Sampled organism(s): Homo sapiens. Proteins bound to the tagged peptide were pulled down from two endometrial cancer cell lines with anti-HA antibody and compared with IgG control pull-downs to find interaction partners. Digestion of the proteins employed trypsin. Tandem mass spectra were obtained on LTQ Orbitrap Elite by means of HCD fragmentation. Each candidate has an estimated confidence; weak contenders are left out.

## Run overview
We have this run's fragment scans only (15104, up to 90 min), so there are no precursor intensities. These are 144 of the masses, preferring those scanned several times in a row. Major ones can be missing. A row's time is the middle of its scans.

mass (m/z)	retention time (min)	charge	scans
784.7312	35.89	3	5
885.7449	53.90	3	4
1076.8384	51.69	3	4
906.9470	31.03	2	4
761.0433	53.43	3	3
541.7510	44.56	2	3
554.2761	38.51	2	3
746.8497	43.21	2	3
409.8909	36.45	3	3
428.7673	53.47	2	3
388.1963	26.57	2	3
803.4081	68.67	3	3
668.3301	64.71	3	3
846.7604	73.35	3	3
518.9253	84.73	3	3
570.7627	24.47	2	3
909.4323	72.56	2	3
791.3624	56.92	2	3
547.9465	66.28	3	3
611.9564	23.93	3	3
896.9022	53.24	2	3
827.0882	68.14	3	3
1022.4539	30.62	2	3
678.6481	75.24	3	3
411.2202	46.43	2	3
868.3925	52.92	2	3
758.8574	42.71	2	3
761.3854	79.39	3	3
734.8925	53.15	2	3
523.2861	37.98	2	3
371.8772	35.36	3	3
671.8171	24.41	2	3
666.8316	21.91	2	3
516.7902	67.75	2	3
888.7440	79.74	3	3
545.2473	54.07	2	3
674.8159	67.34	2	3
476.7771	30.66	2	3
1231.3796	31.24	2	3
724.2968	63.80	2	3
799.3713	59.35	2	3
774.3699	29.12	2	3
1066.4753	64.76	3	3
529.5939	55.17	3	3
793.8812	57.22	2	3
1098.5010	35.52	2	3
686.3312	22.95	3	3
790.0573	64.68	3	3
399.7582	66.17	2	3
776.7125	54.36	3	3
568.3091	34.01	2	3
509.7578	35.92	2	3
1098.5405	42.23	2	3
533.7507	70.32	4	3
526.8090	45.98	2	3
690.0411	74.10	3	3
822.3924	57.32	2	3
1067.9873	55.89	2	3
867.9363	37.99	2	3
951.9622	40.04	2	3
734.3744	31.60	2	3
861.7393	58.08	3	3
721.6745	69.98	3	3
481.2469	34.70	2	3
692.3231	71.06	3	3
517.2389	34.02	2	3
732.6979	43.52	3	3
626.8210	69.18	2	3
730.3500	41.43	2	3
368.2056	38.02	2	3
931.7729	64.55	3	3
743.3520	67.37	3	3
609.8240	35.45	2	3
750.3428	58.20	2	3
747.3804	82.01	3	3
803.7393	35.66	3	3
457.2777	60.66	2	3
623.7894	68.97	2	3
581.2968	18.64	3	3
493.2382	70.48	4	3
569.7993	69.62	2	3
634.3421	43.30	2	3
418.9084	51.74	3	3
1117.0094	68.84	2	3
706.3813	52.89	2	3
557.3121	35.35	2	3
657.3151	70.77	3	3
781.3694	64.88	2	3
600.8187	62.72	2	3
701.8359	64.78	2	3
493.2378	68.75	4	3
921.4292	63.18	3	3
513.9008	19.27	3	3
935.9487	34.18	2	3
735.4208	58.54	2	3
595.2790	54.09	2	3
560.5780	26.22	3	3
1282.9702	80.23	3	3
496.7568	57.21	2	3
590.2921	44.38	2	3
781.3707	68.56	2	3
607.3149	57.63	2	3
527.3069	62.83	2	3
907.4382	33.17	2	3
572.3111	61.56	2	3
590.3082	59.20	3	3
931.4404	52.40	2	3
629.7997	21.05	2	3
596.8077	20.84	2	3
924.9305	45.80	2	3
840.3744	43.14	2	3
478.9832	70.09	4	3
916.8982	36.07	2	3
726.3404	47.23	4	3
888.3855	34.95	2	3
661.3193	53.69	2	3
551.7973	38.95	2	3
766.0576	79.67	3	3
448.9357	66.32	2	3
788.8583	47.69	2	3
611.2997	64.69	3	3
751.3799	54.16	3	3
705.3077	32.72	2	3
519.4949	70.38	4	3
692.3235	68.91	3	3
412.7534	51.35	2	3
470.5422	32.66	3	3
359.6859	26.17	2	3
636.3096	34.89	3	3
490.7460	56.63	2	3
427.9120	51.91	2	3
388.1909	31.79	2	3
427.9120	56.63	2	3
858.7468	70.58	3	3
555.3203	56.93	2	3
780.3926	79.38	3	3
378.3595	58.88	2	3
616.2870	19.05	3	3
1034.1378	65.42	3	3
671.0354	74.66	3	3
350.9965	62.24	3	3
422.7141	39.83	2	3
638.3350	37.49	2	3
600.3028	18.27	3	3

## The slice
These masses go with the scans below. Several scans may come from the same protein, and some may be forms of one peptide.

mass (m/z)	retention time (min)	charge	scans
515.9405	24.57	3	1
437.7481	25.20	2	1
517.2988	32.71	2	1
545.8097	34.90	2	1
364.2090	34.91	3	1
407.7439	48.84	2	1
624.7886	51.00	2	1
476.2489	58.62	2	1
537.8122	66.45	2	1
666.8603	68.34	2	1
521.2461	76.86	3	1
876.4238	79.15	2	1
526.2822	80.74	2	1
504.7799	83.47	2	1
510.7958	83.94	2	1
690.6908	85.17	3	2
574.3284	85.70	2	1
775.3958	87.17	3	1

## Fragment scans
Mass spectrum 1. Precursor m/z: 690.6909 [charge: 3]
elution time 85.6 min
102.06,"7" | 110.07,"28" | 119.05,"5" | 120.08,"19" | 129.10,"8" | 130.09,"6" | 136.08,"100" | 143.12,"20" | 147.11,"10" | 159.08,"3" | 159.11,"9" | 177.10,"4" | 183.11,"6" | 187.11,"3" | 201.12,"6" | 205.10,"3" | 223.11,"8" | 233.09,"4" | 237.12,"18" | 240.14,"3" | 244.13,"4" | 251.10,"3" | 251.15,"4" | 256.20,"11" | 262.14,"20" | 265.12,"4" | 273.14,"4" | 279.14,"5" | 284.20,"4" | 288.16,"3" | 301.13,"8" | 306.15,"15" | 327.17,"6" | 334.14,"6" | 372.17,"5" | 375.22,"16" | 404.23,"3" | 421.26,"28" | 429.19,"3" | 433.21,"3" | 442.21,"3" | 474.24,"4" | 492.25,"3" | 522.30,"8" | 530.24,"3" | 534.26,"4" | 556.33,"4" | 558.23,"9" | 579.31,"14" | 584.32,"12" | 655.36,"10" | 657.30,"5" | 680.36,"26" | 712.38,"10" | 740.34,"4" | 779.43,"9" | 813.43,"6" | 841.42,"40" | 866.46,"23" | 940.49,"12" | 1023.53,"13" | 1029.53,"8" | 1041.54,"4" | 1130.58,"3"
Possible identities:
1. (cam)-LLHYAGEVTYSVTGFLDK 70%
2. none of these 30%
From: Unconventional myosin-Ic (MYO1C, O00159), if the peptide is right
Peak assignments:
imm Y 136.08
b7 841.42
b3 421.26
imm H 110.07
y6 680.36
y8 866.46
y2 262.14
a1 143.12
imm F 120.08
int(TY-CO) 237.12
y3 375.22
int(TGF) 306.15
y5 579.31
b9-H2O 1023.53
b8 940.49
b4 584.32
a2 256.20
y1 147.11
b6 712.38
b5 655.36
y7 779.43
int(SV-CO) 159.11
y1-H2O 129.10
y4 522.30
y9 1029.53
int(HY) 301.13
int(YS-CO) 223.11
imm E 102.06
a7 813.43
int(VT) 201.12
y1-NH3 130.09
int(VT-H2O) 183.11
int(HYA) 372.17
b2 284.20
int(TY) 265.12
a4 556.33
int(GF-CO) 177.10
int(HY-CO) 273.14
int(LH) 251.15
b9 1041.54
y2-H2O 244.13
int(YS-H2O) 233.09
int(SV) 187.11
int(TG) 159.08
int(GF) 205.10
int(YS) 251.10
int(SVT) 288.16
y10 1130.58
int(HYAG) 429.19
int(GFLD) 433.21

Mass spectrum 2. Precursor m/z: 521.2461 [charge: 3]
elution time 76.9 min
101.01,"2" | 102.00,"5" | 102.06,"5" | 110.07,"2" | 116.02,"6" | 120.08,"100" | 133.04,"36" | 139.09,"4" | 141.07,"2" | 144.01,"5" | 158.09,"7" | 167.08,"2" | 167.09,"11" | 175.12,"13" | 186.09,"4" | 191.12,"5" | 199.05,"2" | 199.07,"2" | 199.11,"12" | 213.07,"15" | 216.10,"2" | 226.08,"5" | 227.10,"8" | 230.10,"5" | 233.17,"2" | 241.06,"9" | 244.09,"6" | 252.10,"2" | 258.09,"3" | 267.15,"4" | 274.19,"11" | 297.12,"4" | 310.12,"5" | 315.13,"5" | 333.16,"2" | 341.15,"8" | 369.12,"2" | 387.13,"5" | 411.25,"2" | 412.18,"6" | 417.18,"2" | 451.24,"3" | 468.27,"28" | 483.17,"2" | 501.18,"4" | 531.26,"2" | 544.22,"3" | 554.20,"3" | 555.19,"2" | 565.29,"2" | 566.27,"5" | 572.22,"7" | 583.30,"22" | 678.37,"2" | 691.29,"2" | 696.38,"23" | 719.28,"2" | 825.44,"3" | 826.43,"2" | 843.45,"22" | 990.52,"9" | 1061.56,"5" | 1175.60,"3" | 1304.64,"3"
Possible identities:
1. C(cam)PENAFFLDH(cam)VR 75%
2. none of these 25%
From: Unconventional myosin-Ic (MYO1C, O00159), if the peptide is right
Peak assignments:
imm F 120.08
a1 133.04
y3 468.27
y5 696.38
y4 583.30
y6 843.45
y1 175.12
int(PE-CO) 199.11
y2 274.19
y7 990.52
int(PE) 227.10
int(PEN) 341.15
y1-NH3 158.09
b5 572.22
int(EN) 244.09
int(PENA) 412.18
imm E 102.06
y4-NH3 566.27
b3 387.13
int(DH(cam)) 310.12
int(ENA) 315.13
int(EN-H2O) 226.08
a2 230.10
y8 1061.56
int(NA) 186.09
int(ENA-H2O) 297.12
b4 501.18
b2 258.09
y10 1304.64
y9 1175.60
y6-H2O 825.44
b5-H2O 554.20
a5 544.22
y3-NH3 451.24
y6-NH3 826.43
b5-NH3 555.19
b3-H2O 369.12
y4-H2O 565.29
b6 719.28
int(NAF) 333.16
imm H 110.07
y5-H2O 678.37
int(EN-CO) 216.10
b4-H2O 483.17
a6 691.29

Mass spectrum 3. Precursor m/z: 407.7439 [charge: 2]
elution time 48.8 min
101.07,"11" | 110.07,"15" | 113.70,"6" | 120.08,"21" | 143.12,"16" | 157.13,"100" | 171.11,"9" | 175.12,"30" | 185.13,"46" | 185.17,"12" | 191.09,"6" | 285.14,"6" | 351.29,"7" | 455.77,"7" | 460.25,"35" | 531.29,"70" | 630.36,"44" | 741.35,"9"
Possible identities:
1. LAVAE(cam)VR 75%
2. none of these 25%
From: Nucleoprotein TPR (TPR, P12270), if the peptide is right
Peak assignments:
a2 157.13
y4 531.29
b2 185.13
y5 630.36
y3 460.25
y1 175.12
int(AV-CO) 143.12
int(AV) 171.11

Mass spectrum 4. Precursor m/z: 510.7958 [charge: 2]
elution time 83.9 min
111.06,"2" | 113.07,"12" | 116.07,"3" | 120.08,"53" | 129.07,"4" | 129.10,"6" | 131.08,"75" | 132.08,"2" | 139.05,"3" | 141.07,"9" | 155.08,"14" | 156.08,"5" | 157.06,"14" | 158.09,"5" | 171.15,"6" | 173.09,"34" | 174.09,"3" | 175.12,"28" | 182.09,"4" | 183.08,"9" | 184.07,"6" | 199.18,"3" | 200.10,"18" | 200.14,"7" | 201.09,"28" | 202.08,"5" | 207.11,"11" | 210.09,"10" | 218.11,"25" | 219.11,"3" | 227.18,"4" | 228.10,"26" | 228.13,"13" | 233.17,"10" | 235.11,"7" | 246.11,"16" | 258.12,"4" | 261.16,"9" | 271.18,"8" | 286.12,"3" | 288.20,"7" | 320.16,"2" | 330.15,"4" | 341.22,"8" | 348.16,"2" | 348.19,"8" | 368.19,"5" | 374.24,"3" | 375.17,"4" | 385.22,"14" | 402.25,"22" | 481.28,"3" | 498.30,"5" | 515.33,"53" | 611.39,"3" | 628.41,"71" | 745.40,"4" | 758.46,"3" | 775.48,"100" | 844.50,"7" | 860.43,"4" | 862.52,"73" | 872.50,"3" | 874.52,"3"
Possible identities:
1. (cam)-TSFLLNLR 85%
2. none of these 15%
From: Unconventional myosin-Ic (MYO1C, O00159)
Peak assignments:
y6 775.48
a1 131.08
y7 862.52
y5 628.41
imm F 120.08
y4 515.33
y1 175.12
b2-H2O 228.10
a2 218.11
y3 402.25
b2 246.11
y3-NH3 385.22
int(LN) 228.13
int(SF-CO) 207.11
int(FL-CO) 233.17
int(FL) 261.16
y2-NH3 271.18
int(LLN) 341.22
int(SFL) 348.19
y2 288.20
int(SF) 235.11
y7-H2O 844.50
int(LN-CO) 200.14
y1-NH3 158.09
y4-NH3 498.30
int(LL) 227.18
b3-H2O 375.17
int(FLL) 374.24
y6-NH3 758.46
int(LL-CO) 199.18
y5-NH3 611.39

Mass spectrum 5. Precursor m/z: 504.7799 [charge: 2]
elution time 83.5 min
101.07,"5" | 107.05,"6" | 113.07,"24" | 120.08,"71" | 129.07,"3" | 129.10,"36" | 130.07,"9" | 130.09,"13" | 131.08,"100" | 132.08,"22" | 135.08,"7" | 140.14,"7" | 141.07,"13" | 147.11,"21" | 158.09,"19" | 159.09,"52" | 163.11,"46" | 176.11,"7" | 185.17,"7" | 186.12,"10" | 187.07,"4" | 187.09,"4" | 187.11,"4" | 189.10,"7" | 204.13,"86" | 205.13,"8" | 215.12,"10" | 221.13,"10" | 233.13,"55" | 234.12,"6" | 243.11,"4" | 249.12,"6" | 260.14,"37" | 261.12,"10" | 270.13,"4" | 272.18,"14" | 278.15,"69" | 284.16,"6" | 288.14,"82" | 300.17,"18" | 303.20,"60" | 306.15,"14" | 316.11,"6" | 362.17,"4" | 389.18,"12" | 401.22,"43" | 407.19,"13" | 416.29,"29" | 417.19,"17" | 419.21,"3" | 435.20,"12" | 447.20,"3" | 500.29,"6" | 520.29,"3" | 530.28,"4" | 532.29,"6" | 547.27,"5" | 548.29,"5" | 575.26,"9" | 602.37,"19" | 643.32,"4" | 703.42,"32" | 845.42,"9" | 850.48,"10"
Possible identities:
1. (cam)-TFTWLVGK 90%
From: Unconventional myosin-Ic (MYO1C, O00159)
Peak assignments:
a1 131.08
y2 204.13
b2-H2O 288.14
imm F 120.08
a2 278.15
y3 303.20
imm W 159.09
int(TWL) 401.22
y1-H2O 129.10
y6 703.42
y4 416.29
y1 147.11
y5 602.37
int(WL) 300.17
int(FTW-H2O) 417.19
int(WL-CO) 272.18
b2 306.15
y1-NH3 130.09
b3 407.19
b3-H2O 389.18
int(FTW) 435.20
y2-H2O 186.12
int(FT-CO) 221.13
y7 850.48
b4-H2O 575.26
int(FT) 249.12
int(TWLV) 500.29
int(FTWL) 548.29
y2-NH3 187.11

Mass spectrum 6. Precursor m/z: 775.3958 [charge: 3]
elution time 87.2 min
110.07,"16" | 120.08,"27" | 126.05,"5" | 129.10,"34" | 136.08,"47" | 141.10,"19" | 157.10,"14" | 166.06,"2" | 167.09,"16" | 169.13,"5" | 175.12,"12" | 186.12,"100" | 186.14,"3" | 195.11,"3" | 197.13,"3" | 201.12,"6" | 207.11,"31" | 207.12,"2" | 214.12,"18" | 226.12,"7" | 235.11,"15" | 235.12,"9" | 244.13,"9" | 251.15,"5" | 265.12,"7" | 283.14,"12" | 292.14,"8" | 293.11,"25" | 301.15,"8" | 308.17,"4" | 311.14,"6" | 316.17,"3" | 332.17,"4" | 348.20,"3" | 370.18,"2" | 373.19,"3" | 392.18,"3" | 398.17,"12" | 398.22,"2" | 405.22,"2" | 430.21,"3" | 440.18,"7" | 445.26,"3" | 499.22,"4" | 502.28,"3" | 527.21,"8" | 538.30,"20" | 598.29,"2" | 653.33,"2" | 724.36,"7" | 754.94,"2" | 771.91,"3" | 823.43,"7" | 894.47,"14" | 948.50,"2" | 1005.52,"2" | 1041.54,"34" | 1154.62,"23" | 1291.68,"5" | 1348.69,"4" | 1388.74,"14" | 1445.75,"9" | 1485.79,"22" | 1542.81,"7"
Possible identities:
1. (cam)-GVSFYEVPPHLFAVADTVYR 40%
2. GVSFYEVPPH(cam)LFAVADTVYR 25%
3. none of these 35%
These differ only in where the modification sits.
From: Unconventional myosin-Ic (MYO1C, O00159), if the peptide is right
Peak assignments (first sequence):
a2 186.12
imm Y 136.08
y9 1041.54
int(SF-CO) 207.11
imm F 120.08
int(YE) 293.11
y10 1154.62
y13 1485.79
y4 538.30
b2 214.12
imm H 110.07
int(SF) 235.11
y8 894.47
y12 1388.74
b3-H2O 283.14
y1 175.12
int(SFY) 398.17
int(PH) 235.12
int(SFYE) 527.21
b3 301.15
int(YE-CO) 265.12
y6 724.36
int(FYE) 440.18
y7 823.43
int(TV) 201.12
int(FY) 311.14
y11 1291.68
int(HL) 251.15
int(VP-CO) 169.13
int(PPH) 332.17
int(PPHL) 445.26
int(PHL) 348.20
int(VP) 197.13
int(PP) 195.11
b4-H2O 430.21
int(YEV) 392.18
int(HLF) 398.22
int(PH-CO) 207.12
y5 653.33

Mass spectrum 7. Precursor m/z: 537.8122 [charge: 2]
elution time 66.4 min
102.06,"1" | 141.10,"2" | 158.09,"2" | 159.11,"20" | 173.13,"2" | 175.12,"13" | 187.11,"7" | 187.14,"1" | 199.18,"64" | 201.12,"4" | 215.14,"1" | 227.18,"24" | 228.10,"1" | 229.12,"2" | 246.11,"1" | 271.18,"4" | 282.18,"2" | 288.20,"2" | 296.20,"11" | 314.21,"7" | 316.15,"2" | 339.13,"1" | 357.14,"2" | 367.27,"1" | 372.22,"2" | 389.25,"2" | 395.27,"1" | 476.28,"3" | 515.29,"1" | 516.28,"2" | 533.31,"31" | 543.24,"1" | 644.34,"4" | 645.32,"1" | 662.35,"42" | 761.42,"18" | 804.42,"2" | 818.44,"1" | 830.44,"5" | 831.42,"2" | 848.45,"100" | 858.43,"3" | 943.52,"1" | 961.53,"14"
Possible identities:
1. LLSVEGSTLR 99%
From: Unconventional myosin-Ic (MYO1C, O00159)
Peak assignments:
y8 848.45
a2 199.18
y6 662.35
y5 533.31
b2 227.18
int(SV-CO) 159.11
y7 761.42
y9 961.53
y1 175.12
b3-H2O 296.20
b3 314.21
int(SV) 187.11
y8-H2O 830.44
int(LS) 201.12
y6-H2O 644.34
y2-NH3 271.18
y4 476.28
y2 288.20
int(LS-CO) 173.13
y3-NH3 372.22
int(VE) 229.12
y8-NH3 831.42
y1-NH3 158.09
y5-NH3 516.28
int(SVE) 316.15
y3 389.25
int(TL) 215.14
y6-NH3 645.32
y9-H2O 943.52
imm E 102.06
b4-H2O 395.27
y5-H2O 515.29
int(GST) 246.11
int(TL-CO) 187.14
int(GST-H2O) 228.10

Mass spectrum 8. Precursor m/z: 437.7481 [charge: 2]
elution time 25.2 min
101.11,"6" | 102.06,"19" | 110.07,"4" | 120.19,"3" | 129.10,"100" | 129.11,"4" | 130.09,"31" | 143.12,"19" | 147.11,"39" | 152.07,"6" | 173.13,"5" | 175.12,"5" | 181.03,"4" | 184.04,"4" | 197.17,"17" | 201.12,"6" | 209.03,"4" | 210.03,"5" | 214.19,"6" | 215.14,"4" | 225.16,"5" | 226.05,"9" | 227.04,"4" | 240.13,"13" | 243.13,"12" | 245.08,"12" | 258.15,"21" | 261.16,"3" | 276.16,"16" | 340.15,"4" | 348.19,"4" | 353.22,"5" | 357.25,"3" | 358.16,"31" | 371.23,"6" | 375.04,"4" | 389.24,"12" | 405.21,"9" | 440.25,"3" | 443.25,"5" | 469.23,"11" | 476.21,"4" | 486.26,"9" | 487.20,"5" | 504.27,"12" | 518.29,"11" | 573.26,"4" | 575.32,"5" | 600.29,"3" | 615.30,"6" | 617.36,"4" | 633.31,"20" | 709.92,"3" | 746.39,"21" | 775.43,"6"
Possible identities:
1. KIEDLEK 90%
Peak assignments:
y1-H2O 129.10
y1 147.11
int(IED) 358.16
y1-NH3 130.09
y6 746.39
y2-H2O 258.15
y5 633.31
imm E 102.06
y2 276.16
y3 389.24
y4 504.27
b4-NH3 469.23
b4 486.26
a1 101.11
a2 214.19
y5-H2O 615.30
b3 371.23
b2-NH3 225.16
int(EDLE) 487.20
b3-H2O 353.22
int(IED-H2O) 340.15

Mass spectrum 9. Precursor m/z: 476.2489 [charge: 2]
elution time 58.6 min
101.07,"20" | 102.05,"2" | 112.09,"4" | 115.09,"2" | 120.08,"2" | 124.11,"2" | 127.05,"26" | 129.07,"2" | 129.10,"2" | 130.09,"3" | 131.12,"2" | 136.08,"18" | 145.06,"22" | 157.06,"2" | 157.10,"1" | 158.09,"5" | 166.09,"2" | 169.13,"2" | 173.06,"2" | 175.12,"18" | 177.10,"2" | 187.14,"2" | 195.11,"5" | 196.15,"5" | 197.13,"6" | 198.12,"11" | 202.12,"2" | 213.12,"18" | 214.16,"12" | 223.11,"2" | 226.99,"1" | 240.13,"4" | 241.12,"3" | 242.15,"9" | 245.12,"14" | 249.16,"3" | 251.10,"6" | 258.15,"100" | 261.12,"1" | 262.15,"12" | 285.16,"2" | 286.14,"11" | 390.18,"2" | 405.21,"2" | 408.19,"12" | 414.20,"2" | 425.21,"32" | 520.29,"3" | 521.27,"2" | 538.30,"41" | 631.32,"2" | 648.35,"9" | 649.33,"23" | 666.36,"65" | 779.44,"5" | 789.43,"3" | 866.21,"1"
Possible identities:
1. (cam)-DLQIYSR 85%
2. none of these 15%
From: Unconventional myosin-Ic (MYO1C, O00159)
Peak assignments:
a2 258.15
y5 666.36
y4 538.30
y3 425.21
y5-NH3 649.33
a1 145.06
imm Q 101.07
imm Y 136.08
y1 175.12
y2-NH3 245.12
int(LQ-CO) 214.16
y2 262.15
y3-NH3 408.19
b2 286.14
y5-H2O 648.35
int(LQ) 242.15
int(YS) 251.10
y6 779.44
y1-NH3 158.09
imm R-NH3 112.09
y4-H2O 520.29
int(YS-CO) 223.11
b1 173.06
b3 414.20
y4-NH3 521.27
int(QIY) 405.21

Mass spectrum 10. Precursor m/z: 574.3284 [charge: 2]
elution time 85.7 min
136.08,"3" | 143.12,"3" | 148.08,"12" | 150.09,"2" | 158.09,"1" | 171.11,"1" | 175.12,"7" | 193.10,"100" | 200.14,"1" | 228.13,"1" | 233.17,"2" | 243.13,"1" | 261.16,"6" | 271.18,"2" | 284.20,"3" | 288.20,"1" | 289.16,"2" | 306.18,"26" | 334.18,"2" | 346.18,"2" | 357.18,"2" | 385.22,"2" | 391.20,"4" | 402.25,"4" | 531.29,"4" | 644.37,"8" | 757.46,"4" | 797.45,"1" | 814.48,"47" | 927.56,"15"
Possible identities:
1. (cam)-YLGLLENLR 85%
2. none of these 15%
From: Unconventional myosin-Ic (MYO1C, O00159)
Peak assignments:
a1 193.10
y7 814.48
a2 306.18
y8 927.56
y5 644.37
y1 175.12
y3 402.25
y6 757.46
y4 531.29
b3 391.20
imm Y 136.08
int(LG-CO) 143.12
int(LGL) 284.20
y3-NH3 385.22
b2 334.18
int(LEN) 357.18
y2-NH3 271.18
int(NL-CO) 200.14
y7-NH3 797.45
y2 288.20
int(LE) 243.13
int(LG) 171.11
y1-NH3 158.09
int(NL) 228.13

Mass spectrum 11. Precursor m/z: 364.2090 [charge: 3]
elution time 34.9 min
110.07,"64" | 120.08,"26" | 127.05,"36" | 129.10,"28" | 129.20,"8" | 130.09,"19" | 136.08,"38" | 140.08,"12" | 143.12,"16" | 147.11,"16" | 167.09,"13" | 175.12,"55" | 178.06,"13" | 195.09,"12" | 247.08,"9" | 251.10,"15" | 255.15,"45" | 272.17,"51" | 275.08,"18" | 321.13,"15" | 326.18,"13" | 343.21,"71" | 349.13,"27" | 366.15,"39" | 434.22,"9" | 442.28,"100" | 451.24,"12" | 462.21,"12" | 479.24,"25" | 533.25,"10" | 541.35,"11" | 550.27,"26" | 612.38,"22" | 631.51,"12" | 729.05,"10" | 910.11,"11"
Possible identities:
1. (cam)-NGHLAVVAPR 35%
2. NGH(cam)LAVVAPR 35%
3. none of these 30%
These differ only in where the modification sits.
From: Unconventional myosin-Ic (MYO1C, O00159), if the peptide is right
Peak assignments (first sequence):
y4 442.28
y3 343.21
imm H 110.07
y1 175.12
y2 272.17
y2-NH3 255.15
b3 366.15
b3-NH3 349.13
b5 550.27
b4 479.24
y6 612.38
y3-NH3 326.18
int(GH-CO) 167.09
int(GH) 195.09
b4-NH3 462.21
a4 451.24
y5 541.35
b5-NH3 533.25

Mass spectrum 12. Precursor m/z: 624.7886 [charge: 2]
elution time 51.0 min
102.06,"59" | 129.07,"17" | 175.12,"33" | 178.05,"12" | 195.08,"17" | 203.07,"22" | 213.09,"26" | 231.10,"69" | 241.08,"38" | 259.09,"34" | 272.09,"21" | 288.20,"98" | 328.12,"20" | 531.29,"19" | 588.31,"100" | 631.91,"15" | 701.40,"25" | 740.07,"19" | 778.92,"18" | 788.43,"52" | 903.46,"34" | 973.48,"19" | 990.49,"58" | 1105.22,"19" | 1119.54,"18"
Possible identities:
1. EESDSLGQDLR 99%
From: Death-associated protein kinase 3 (DAPK3, O43293)
Peak assignments:
y5 588.31
y2 288.20
a2 231.10
a1 102.06
y9 990.49
y7 788.43
b2-H2O 241.08
y8 903.46
b2 259.09
y1 175.12
y6 701.40
int(SD) 203.07
b3-H2O 328.12
y4 531.29
y10 1119.54

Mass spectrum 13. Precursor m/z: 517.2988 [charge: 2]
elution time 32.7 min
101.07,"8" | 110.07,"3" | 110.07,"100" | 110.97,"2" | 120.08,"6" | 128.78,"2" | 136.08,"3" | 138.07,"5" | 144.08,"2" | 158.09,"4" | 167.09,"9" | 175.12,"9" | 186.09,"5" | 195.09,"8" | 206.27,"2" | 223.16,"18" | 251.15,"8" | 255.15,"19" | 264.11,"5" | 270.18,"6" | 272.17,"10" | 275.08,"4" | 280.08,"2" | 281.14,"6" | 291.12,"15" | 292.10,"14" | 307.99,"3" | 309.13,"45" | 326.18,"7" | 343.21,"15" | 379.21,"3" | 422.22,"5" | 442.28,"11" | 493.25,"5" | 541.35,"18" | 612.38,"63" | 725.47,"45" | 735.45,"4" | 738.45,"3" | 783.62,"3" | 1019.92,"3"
Possible identities:
1. NGHLAVVAPR 99%
From: Unconventional myosin-Ic (MYO1C, O00159)
Peak assignments:
imm H 110.07
y6 612.38
b3 309.13
y7 725.47
y2-NH3 255.15
y5 541.35
int(HL-CO) 223.16
b3-H2O 291.12
y3 343.21
b3-NH3 292.10
y4 442.28
y2 272.17
y1 175.12
int(GH-CO) 167.09
int(GH) 195.09
int(HL) 251.15
y3-NH3 326.18
a3 281.14
int(AVV) 270.18
b5 493.25
b4 422.22
y1-NH3 158.09
int(GHLA) 379.21
a2 144.08

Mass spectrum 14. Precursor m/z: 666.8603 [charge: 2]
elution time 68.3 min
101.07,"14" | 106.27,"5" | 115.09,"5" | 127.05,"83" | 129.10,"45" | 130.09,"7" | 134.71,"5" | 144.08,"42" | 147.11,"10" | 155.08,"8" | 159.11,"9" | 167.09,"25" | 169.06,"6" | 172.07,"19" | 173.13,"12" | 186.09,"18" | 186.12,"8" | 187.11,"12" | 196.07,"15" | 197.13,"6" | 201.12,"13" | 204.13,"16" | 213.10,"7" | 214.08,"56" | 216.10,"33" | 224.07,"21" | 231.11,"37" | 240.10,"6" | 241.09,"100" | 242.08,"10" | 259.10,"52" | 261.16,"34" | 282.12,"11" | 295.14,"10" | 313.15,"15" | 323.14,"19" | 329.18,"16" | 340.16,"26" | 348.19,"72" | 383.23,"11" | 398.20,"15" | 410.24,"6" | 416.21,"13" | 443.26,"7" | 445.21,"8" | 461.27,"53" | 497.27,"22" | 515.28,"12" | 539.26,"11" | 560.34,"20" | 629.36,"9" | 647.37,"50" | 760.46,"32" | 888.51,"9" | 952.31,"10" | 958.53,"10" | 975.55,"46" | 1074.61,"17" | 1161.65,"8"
Possible identities:
1. (cam)-NSVSQISVLSGGK 90%
From: Actin-related protein 2/3 complex subunit 1B (ARPC1B, O15143)
Peak assignments:
b2-H2O 241.09
y4 348.19
y5 461.27
b2 259.10
y7 647.37
y10 975.55
y1-H2O 129.10
a1 144.08
a2 231.11
y3 261.16
int(SQ) 216.10
y8 760.46
b3-H2O 340.16
y6 560.34
b1 172.07
y11 1074.61
y2 204.13
int(SQI) 329.18
imm Q 101.07
int(IS) 201.12
int(SQIS) 416.21
y2-NH3 187.11
int(IS-CO) 173.13
y1 147.11
b2-NH3 242.08
y10-NH3 958.53
y9 888.51
y7-H2O 629.36
y2-H2O 186.12
b4 445.21
y12 1161.65
y1-NH3 130.09
y5-H2O 443.26

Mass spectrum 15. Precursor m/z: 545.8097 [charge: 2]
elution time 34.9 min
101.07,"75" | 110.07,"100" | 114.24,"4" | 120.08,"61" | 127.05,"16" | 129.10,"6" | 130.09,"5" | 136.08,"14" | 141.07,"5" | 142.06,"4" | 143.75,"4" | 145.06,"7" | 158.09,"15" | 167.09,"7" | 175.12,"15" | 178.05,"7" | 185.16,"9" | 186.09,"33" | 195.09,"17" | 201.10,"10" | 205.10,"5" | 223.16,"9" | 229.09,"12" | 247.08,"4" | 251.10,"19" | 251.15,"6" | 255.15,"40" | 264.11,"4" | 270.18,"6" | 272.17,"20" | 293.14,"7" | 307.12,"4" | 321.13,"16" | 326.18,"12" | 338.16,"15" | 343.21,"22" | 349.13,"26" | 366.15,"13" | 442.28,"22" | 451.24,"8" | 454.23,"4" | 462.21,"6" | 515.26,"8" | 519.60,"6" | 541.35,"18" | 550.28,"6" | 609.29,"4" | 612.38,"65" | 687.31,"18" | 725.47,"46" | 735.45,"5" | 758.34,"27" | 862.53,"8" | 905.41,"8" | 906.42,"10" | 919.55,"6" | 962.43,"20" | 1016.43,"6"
Compared with scan 13, the neutral mass is about 57.02 Da heavier. Shared peaks include that scan's y1, y2, y3, y4, y5, y6 and y7. Shifted by that mass: scan 13's b3 to 366.15, b5 to 550.28.
Possible identities:
1. (cam)-NGHLAVVAPR 90%
From: Unconventional myosin-Ic (MYO1C, O00159)
Peak assignments:
imm H 110.07
y6 612.38
y7 725.47
y2-NH3 255.15
b3-NH3 349.13
y4 442.28
y3 343.21
y2 272.17
y5 541.35
int(GH) 195.09
y1-NH3 158.09
a3 338.16
y1 175.12
b3 366.15
y3-NH3 326.18
b2 229.09
a2 201.10
int(HL-CO) 223.16
y8 862.53
int(GH-CO) 167.09
int(HL) 251.15
int(AVV) 270.18
b4-NH3 462.21
b5 550.28
y9 919.55

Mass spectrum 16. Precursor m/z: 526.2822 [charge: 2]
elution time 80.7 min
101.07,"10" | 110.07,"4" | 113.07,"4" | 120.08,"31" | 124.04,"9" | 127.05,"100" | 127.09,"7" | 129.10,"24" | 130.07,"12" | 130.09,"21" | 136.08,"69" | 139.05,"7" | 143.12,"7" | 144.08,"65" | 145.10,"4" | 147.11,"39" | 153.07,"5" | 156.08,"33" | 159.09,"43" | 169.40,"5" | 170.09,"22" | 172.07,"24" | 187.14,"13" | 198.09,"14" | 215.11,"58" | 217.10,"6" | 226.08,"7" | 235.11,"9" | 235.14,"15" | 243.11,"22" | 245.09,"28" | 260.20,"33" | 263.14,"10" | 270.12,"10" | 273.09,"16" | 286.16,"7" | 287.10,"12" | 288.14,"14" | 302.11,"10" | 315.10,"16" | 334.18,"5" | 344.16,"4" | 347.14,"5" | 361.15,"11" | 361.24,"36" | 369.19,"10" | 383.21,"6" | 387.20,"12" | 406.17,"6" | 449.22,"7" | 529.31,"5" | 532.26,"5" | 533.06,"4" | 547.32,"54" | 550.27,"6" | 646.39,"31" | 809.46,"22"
Possible identities:
1. (cam)-NAYVWTLK 90%
From: Actin-related protein 2/3 complex subunit 1B (ARPC1B, O15143)
Peak assignments:
imm Y 136.08
a1 144.08
a2 215.11
y4 547.32
imm W 159.09
y1 147.11
y3 361.24
y2 260.20
y5 646.39
y1-H2O 129.10
b1 172.07
b2 243.11
y6 809.46
y1-NH3 130.09
int(YV-CO) 235.14
int(WT) 288.14
int(VWT) 387.20
int(VWT-H2O) 369.19
int(WT-H2O) 270.12
int(YV) 263.14
int(AY) 235.11
int(VW) 286.16
int(YVW) 449.22
b2-NH3 226.08
int(YVWT) 550.27
b3 406.17
y4-H2O 529.31
int(AYV) 334.18

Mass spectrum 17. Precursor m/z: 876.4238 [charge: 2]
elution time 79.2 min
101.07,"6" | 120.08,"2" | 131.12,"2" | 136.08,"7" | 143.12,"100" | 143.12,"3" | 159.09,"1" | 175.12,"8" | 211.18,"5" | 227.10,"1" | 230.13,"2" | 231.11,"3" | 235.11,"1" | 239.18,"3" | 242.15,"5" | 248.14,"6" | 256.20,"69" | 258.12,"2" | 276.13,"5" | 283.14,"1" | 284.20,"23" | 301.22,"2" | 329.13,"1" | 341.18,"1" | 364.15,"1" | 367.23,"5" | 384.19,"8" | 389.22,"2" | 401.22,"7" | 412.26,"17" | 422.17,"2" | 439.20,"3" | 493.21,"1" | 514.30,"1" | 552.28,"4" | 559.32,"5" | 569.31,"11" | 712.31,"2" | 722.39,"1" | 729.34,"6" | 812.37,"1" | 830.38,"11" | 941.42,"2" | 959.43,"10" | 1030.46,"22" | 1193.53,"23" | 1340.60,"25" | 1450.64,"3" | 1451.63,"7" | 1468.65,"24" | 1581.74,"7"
Possible identities:
1. (cam)-LLQFYAETC(cam)PAPER 85%
2. none of these 15%
From: Unconventional myosin-Ic (MYO1C, O00159)
Peak assignments:
a1 143.12
a2 256.20
y11 1340.60
y12 1468.65
b2 284.20
y10 1193.53
y9 1030.46
b3 412.26
y7 830.38
y5 569.31
y8 959.43
y3-NH3 384.19
y1 175.12
y12-NH3 1451.63
y3 401.22
imm Y 136.08
y13 1581.74
y6 729.34
int(QF-CO) 248.14
imm Q 101.07
int(LQ) 242.15
b4 559.32
int(QF) 276.13
y5-NH3 552.28
y12-H2O 1450.64
int(QFY) 439.20
imm F 120.08
y8-H2O 941.42
int(LQF) 389.22
y6-NH3 712.31
int(PE) 227.10
b5 722.39
int(C(cam)PA) 329.13
y7-H2O 812.37
int(YAE) 364.15
int(YA) 235.11

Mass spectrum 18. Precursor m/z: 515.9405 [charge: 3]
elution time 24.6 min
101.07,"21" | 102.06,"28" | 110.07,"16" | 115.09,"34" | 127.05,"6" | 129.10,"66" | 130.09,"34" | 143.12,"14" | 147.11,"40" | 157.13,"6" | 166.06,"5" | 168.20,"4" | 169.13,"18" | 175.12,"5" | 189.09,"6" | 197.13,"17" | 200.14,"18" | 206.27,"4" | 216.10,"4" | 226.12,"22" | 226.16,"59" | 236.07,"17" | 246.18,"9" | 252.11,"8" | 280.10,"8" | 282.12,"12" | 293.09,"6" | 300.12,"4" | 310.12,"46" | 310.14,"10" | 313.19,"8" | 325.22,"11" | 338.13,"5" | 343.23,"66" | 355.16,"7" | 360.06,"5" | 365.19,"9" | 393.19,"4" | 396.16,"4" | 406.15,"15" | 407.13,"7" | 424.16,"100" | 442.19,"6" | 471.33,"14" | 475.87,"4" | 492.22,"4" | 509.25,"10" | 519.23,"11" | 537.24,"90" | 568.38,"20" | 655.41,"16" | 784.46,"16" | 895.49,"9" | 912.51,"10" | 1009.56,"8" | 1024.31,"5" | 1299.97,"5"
Possible identities:
1. (cam)-DHNIPQESPKPVK 30%
2. DH(cam)NIPQESPKPVK 30%
3. D(cam)HNIPQESPKPVK 10%
4. none of these 30%
These differ only in where the modification sits.
From: Isoform 4 of Myosin-10 (MYH10, P35580-4) (or a close relative), if the peptide is right
Peak assignments (first sequence):
b3 424.16
b4 537.24
y1-H2O 129.10
y3 343.23
int(PK) 226.16
b2 310.12
y1 147.11
y1-NH3 130.09
imm E 102.06
int(PQ) 226.12
imm Q 101.07
y5 568.38
int(PV-CO) 169.13
int(PV) 197.13
y7 784.46
y6 655.41
imm H 110.07
b3-H2O 406.15
y4 471.33
a2 282.12
y3-H2O 325.22
b4-H2O 519.23
y8 912.51
a4 509.25
y2 246.18
int(HNI) 365.19
y8-NH3 895.49
y9 1009.56
int(HN) 252.11
int(SPK) 313.19
b3-NH3 407.13
int(PQE) 355.16
int(PQES) 442.19
a3 396.16

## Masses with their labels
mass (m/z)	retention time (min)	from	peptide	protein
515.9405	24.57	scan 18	(cam)-DHNIPQESPKPVK (only a guess)	MYH10 (or a close relative), if the peptide is right
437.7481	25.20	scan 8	KIEDLEK	-
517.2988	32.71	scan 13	NGHLAVVAPR	MYO1C
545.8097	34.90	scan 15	(cam)-NGHLAVVAPR	MYO1C
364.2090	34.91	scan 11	(cam)-NGHLAVVAPR (only a guess)	MYO1C, if the peptide is right
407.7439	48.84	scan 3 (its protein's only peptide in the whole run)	LAVAE(cam)VR (uncertain)	TPR, if the peptide is right (rests on one peptide)
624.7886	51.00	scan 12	EESDSLGQDLR	DAPK3
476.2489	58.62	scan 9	(cam)-DLQIYSR	MYO1C
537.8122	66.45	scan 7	LLSVEGSTLR	MYO1C
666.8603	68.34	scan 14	(cam)-NSVSQISVLSGGK	ARPC1B
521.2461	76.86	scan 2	C(cam)PENAFFLDH(cam)VR (uncertain)	MYO1C, if the peptide is right
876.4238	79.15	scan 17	(cam)-LLQFYAETC(cam)PAPER	MYO1C
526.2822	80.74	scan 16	(cam)-NAYVWTLK	ARPC1B
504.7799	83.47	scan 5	(cam)-TFTWLVGK	MYO1C
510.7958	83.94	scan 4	(cam)-TSFLLNLR	MYO1C
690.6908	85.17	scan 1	(cam)-LLHYAGEVTYSVTGFLDK (uncertain)	MYO1C, if the peptide is right
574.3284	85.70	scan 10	(cam)-YLGLLENLR	MYO1C
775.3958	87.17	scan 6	(cam)-GVSFYEVPPHLFAVADTVYR (only a guess)	MYO1C, if the peptide is right

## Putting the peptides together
- Scans 4, 5, 7, 9, 10, 13, 15 and 17: 7 peptides of Unconventional myosin-Ic (MYO1C, O00159). These scans cover residues 92-98, 153-166, 341-350, 389-396, 648-656, 814-821 and 1050-1059 of its 1063 residues. Scans 1, 2, 6 and 11 may belong here too.
- Scans 14 and 16: 2 peptides of Actin-related protein 2/3 complex subunit 1B (ARPC1B, O15143). These scans cover residues 75-82 and 327-339 of its 372 residues.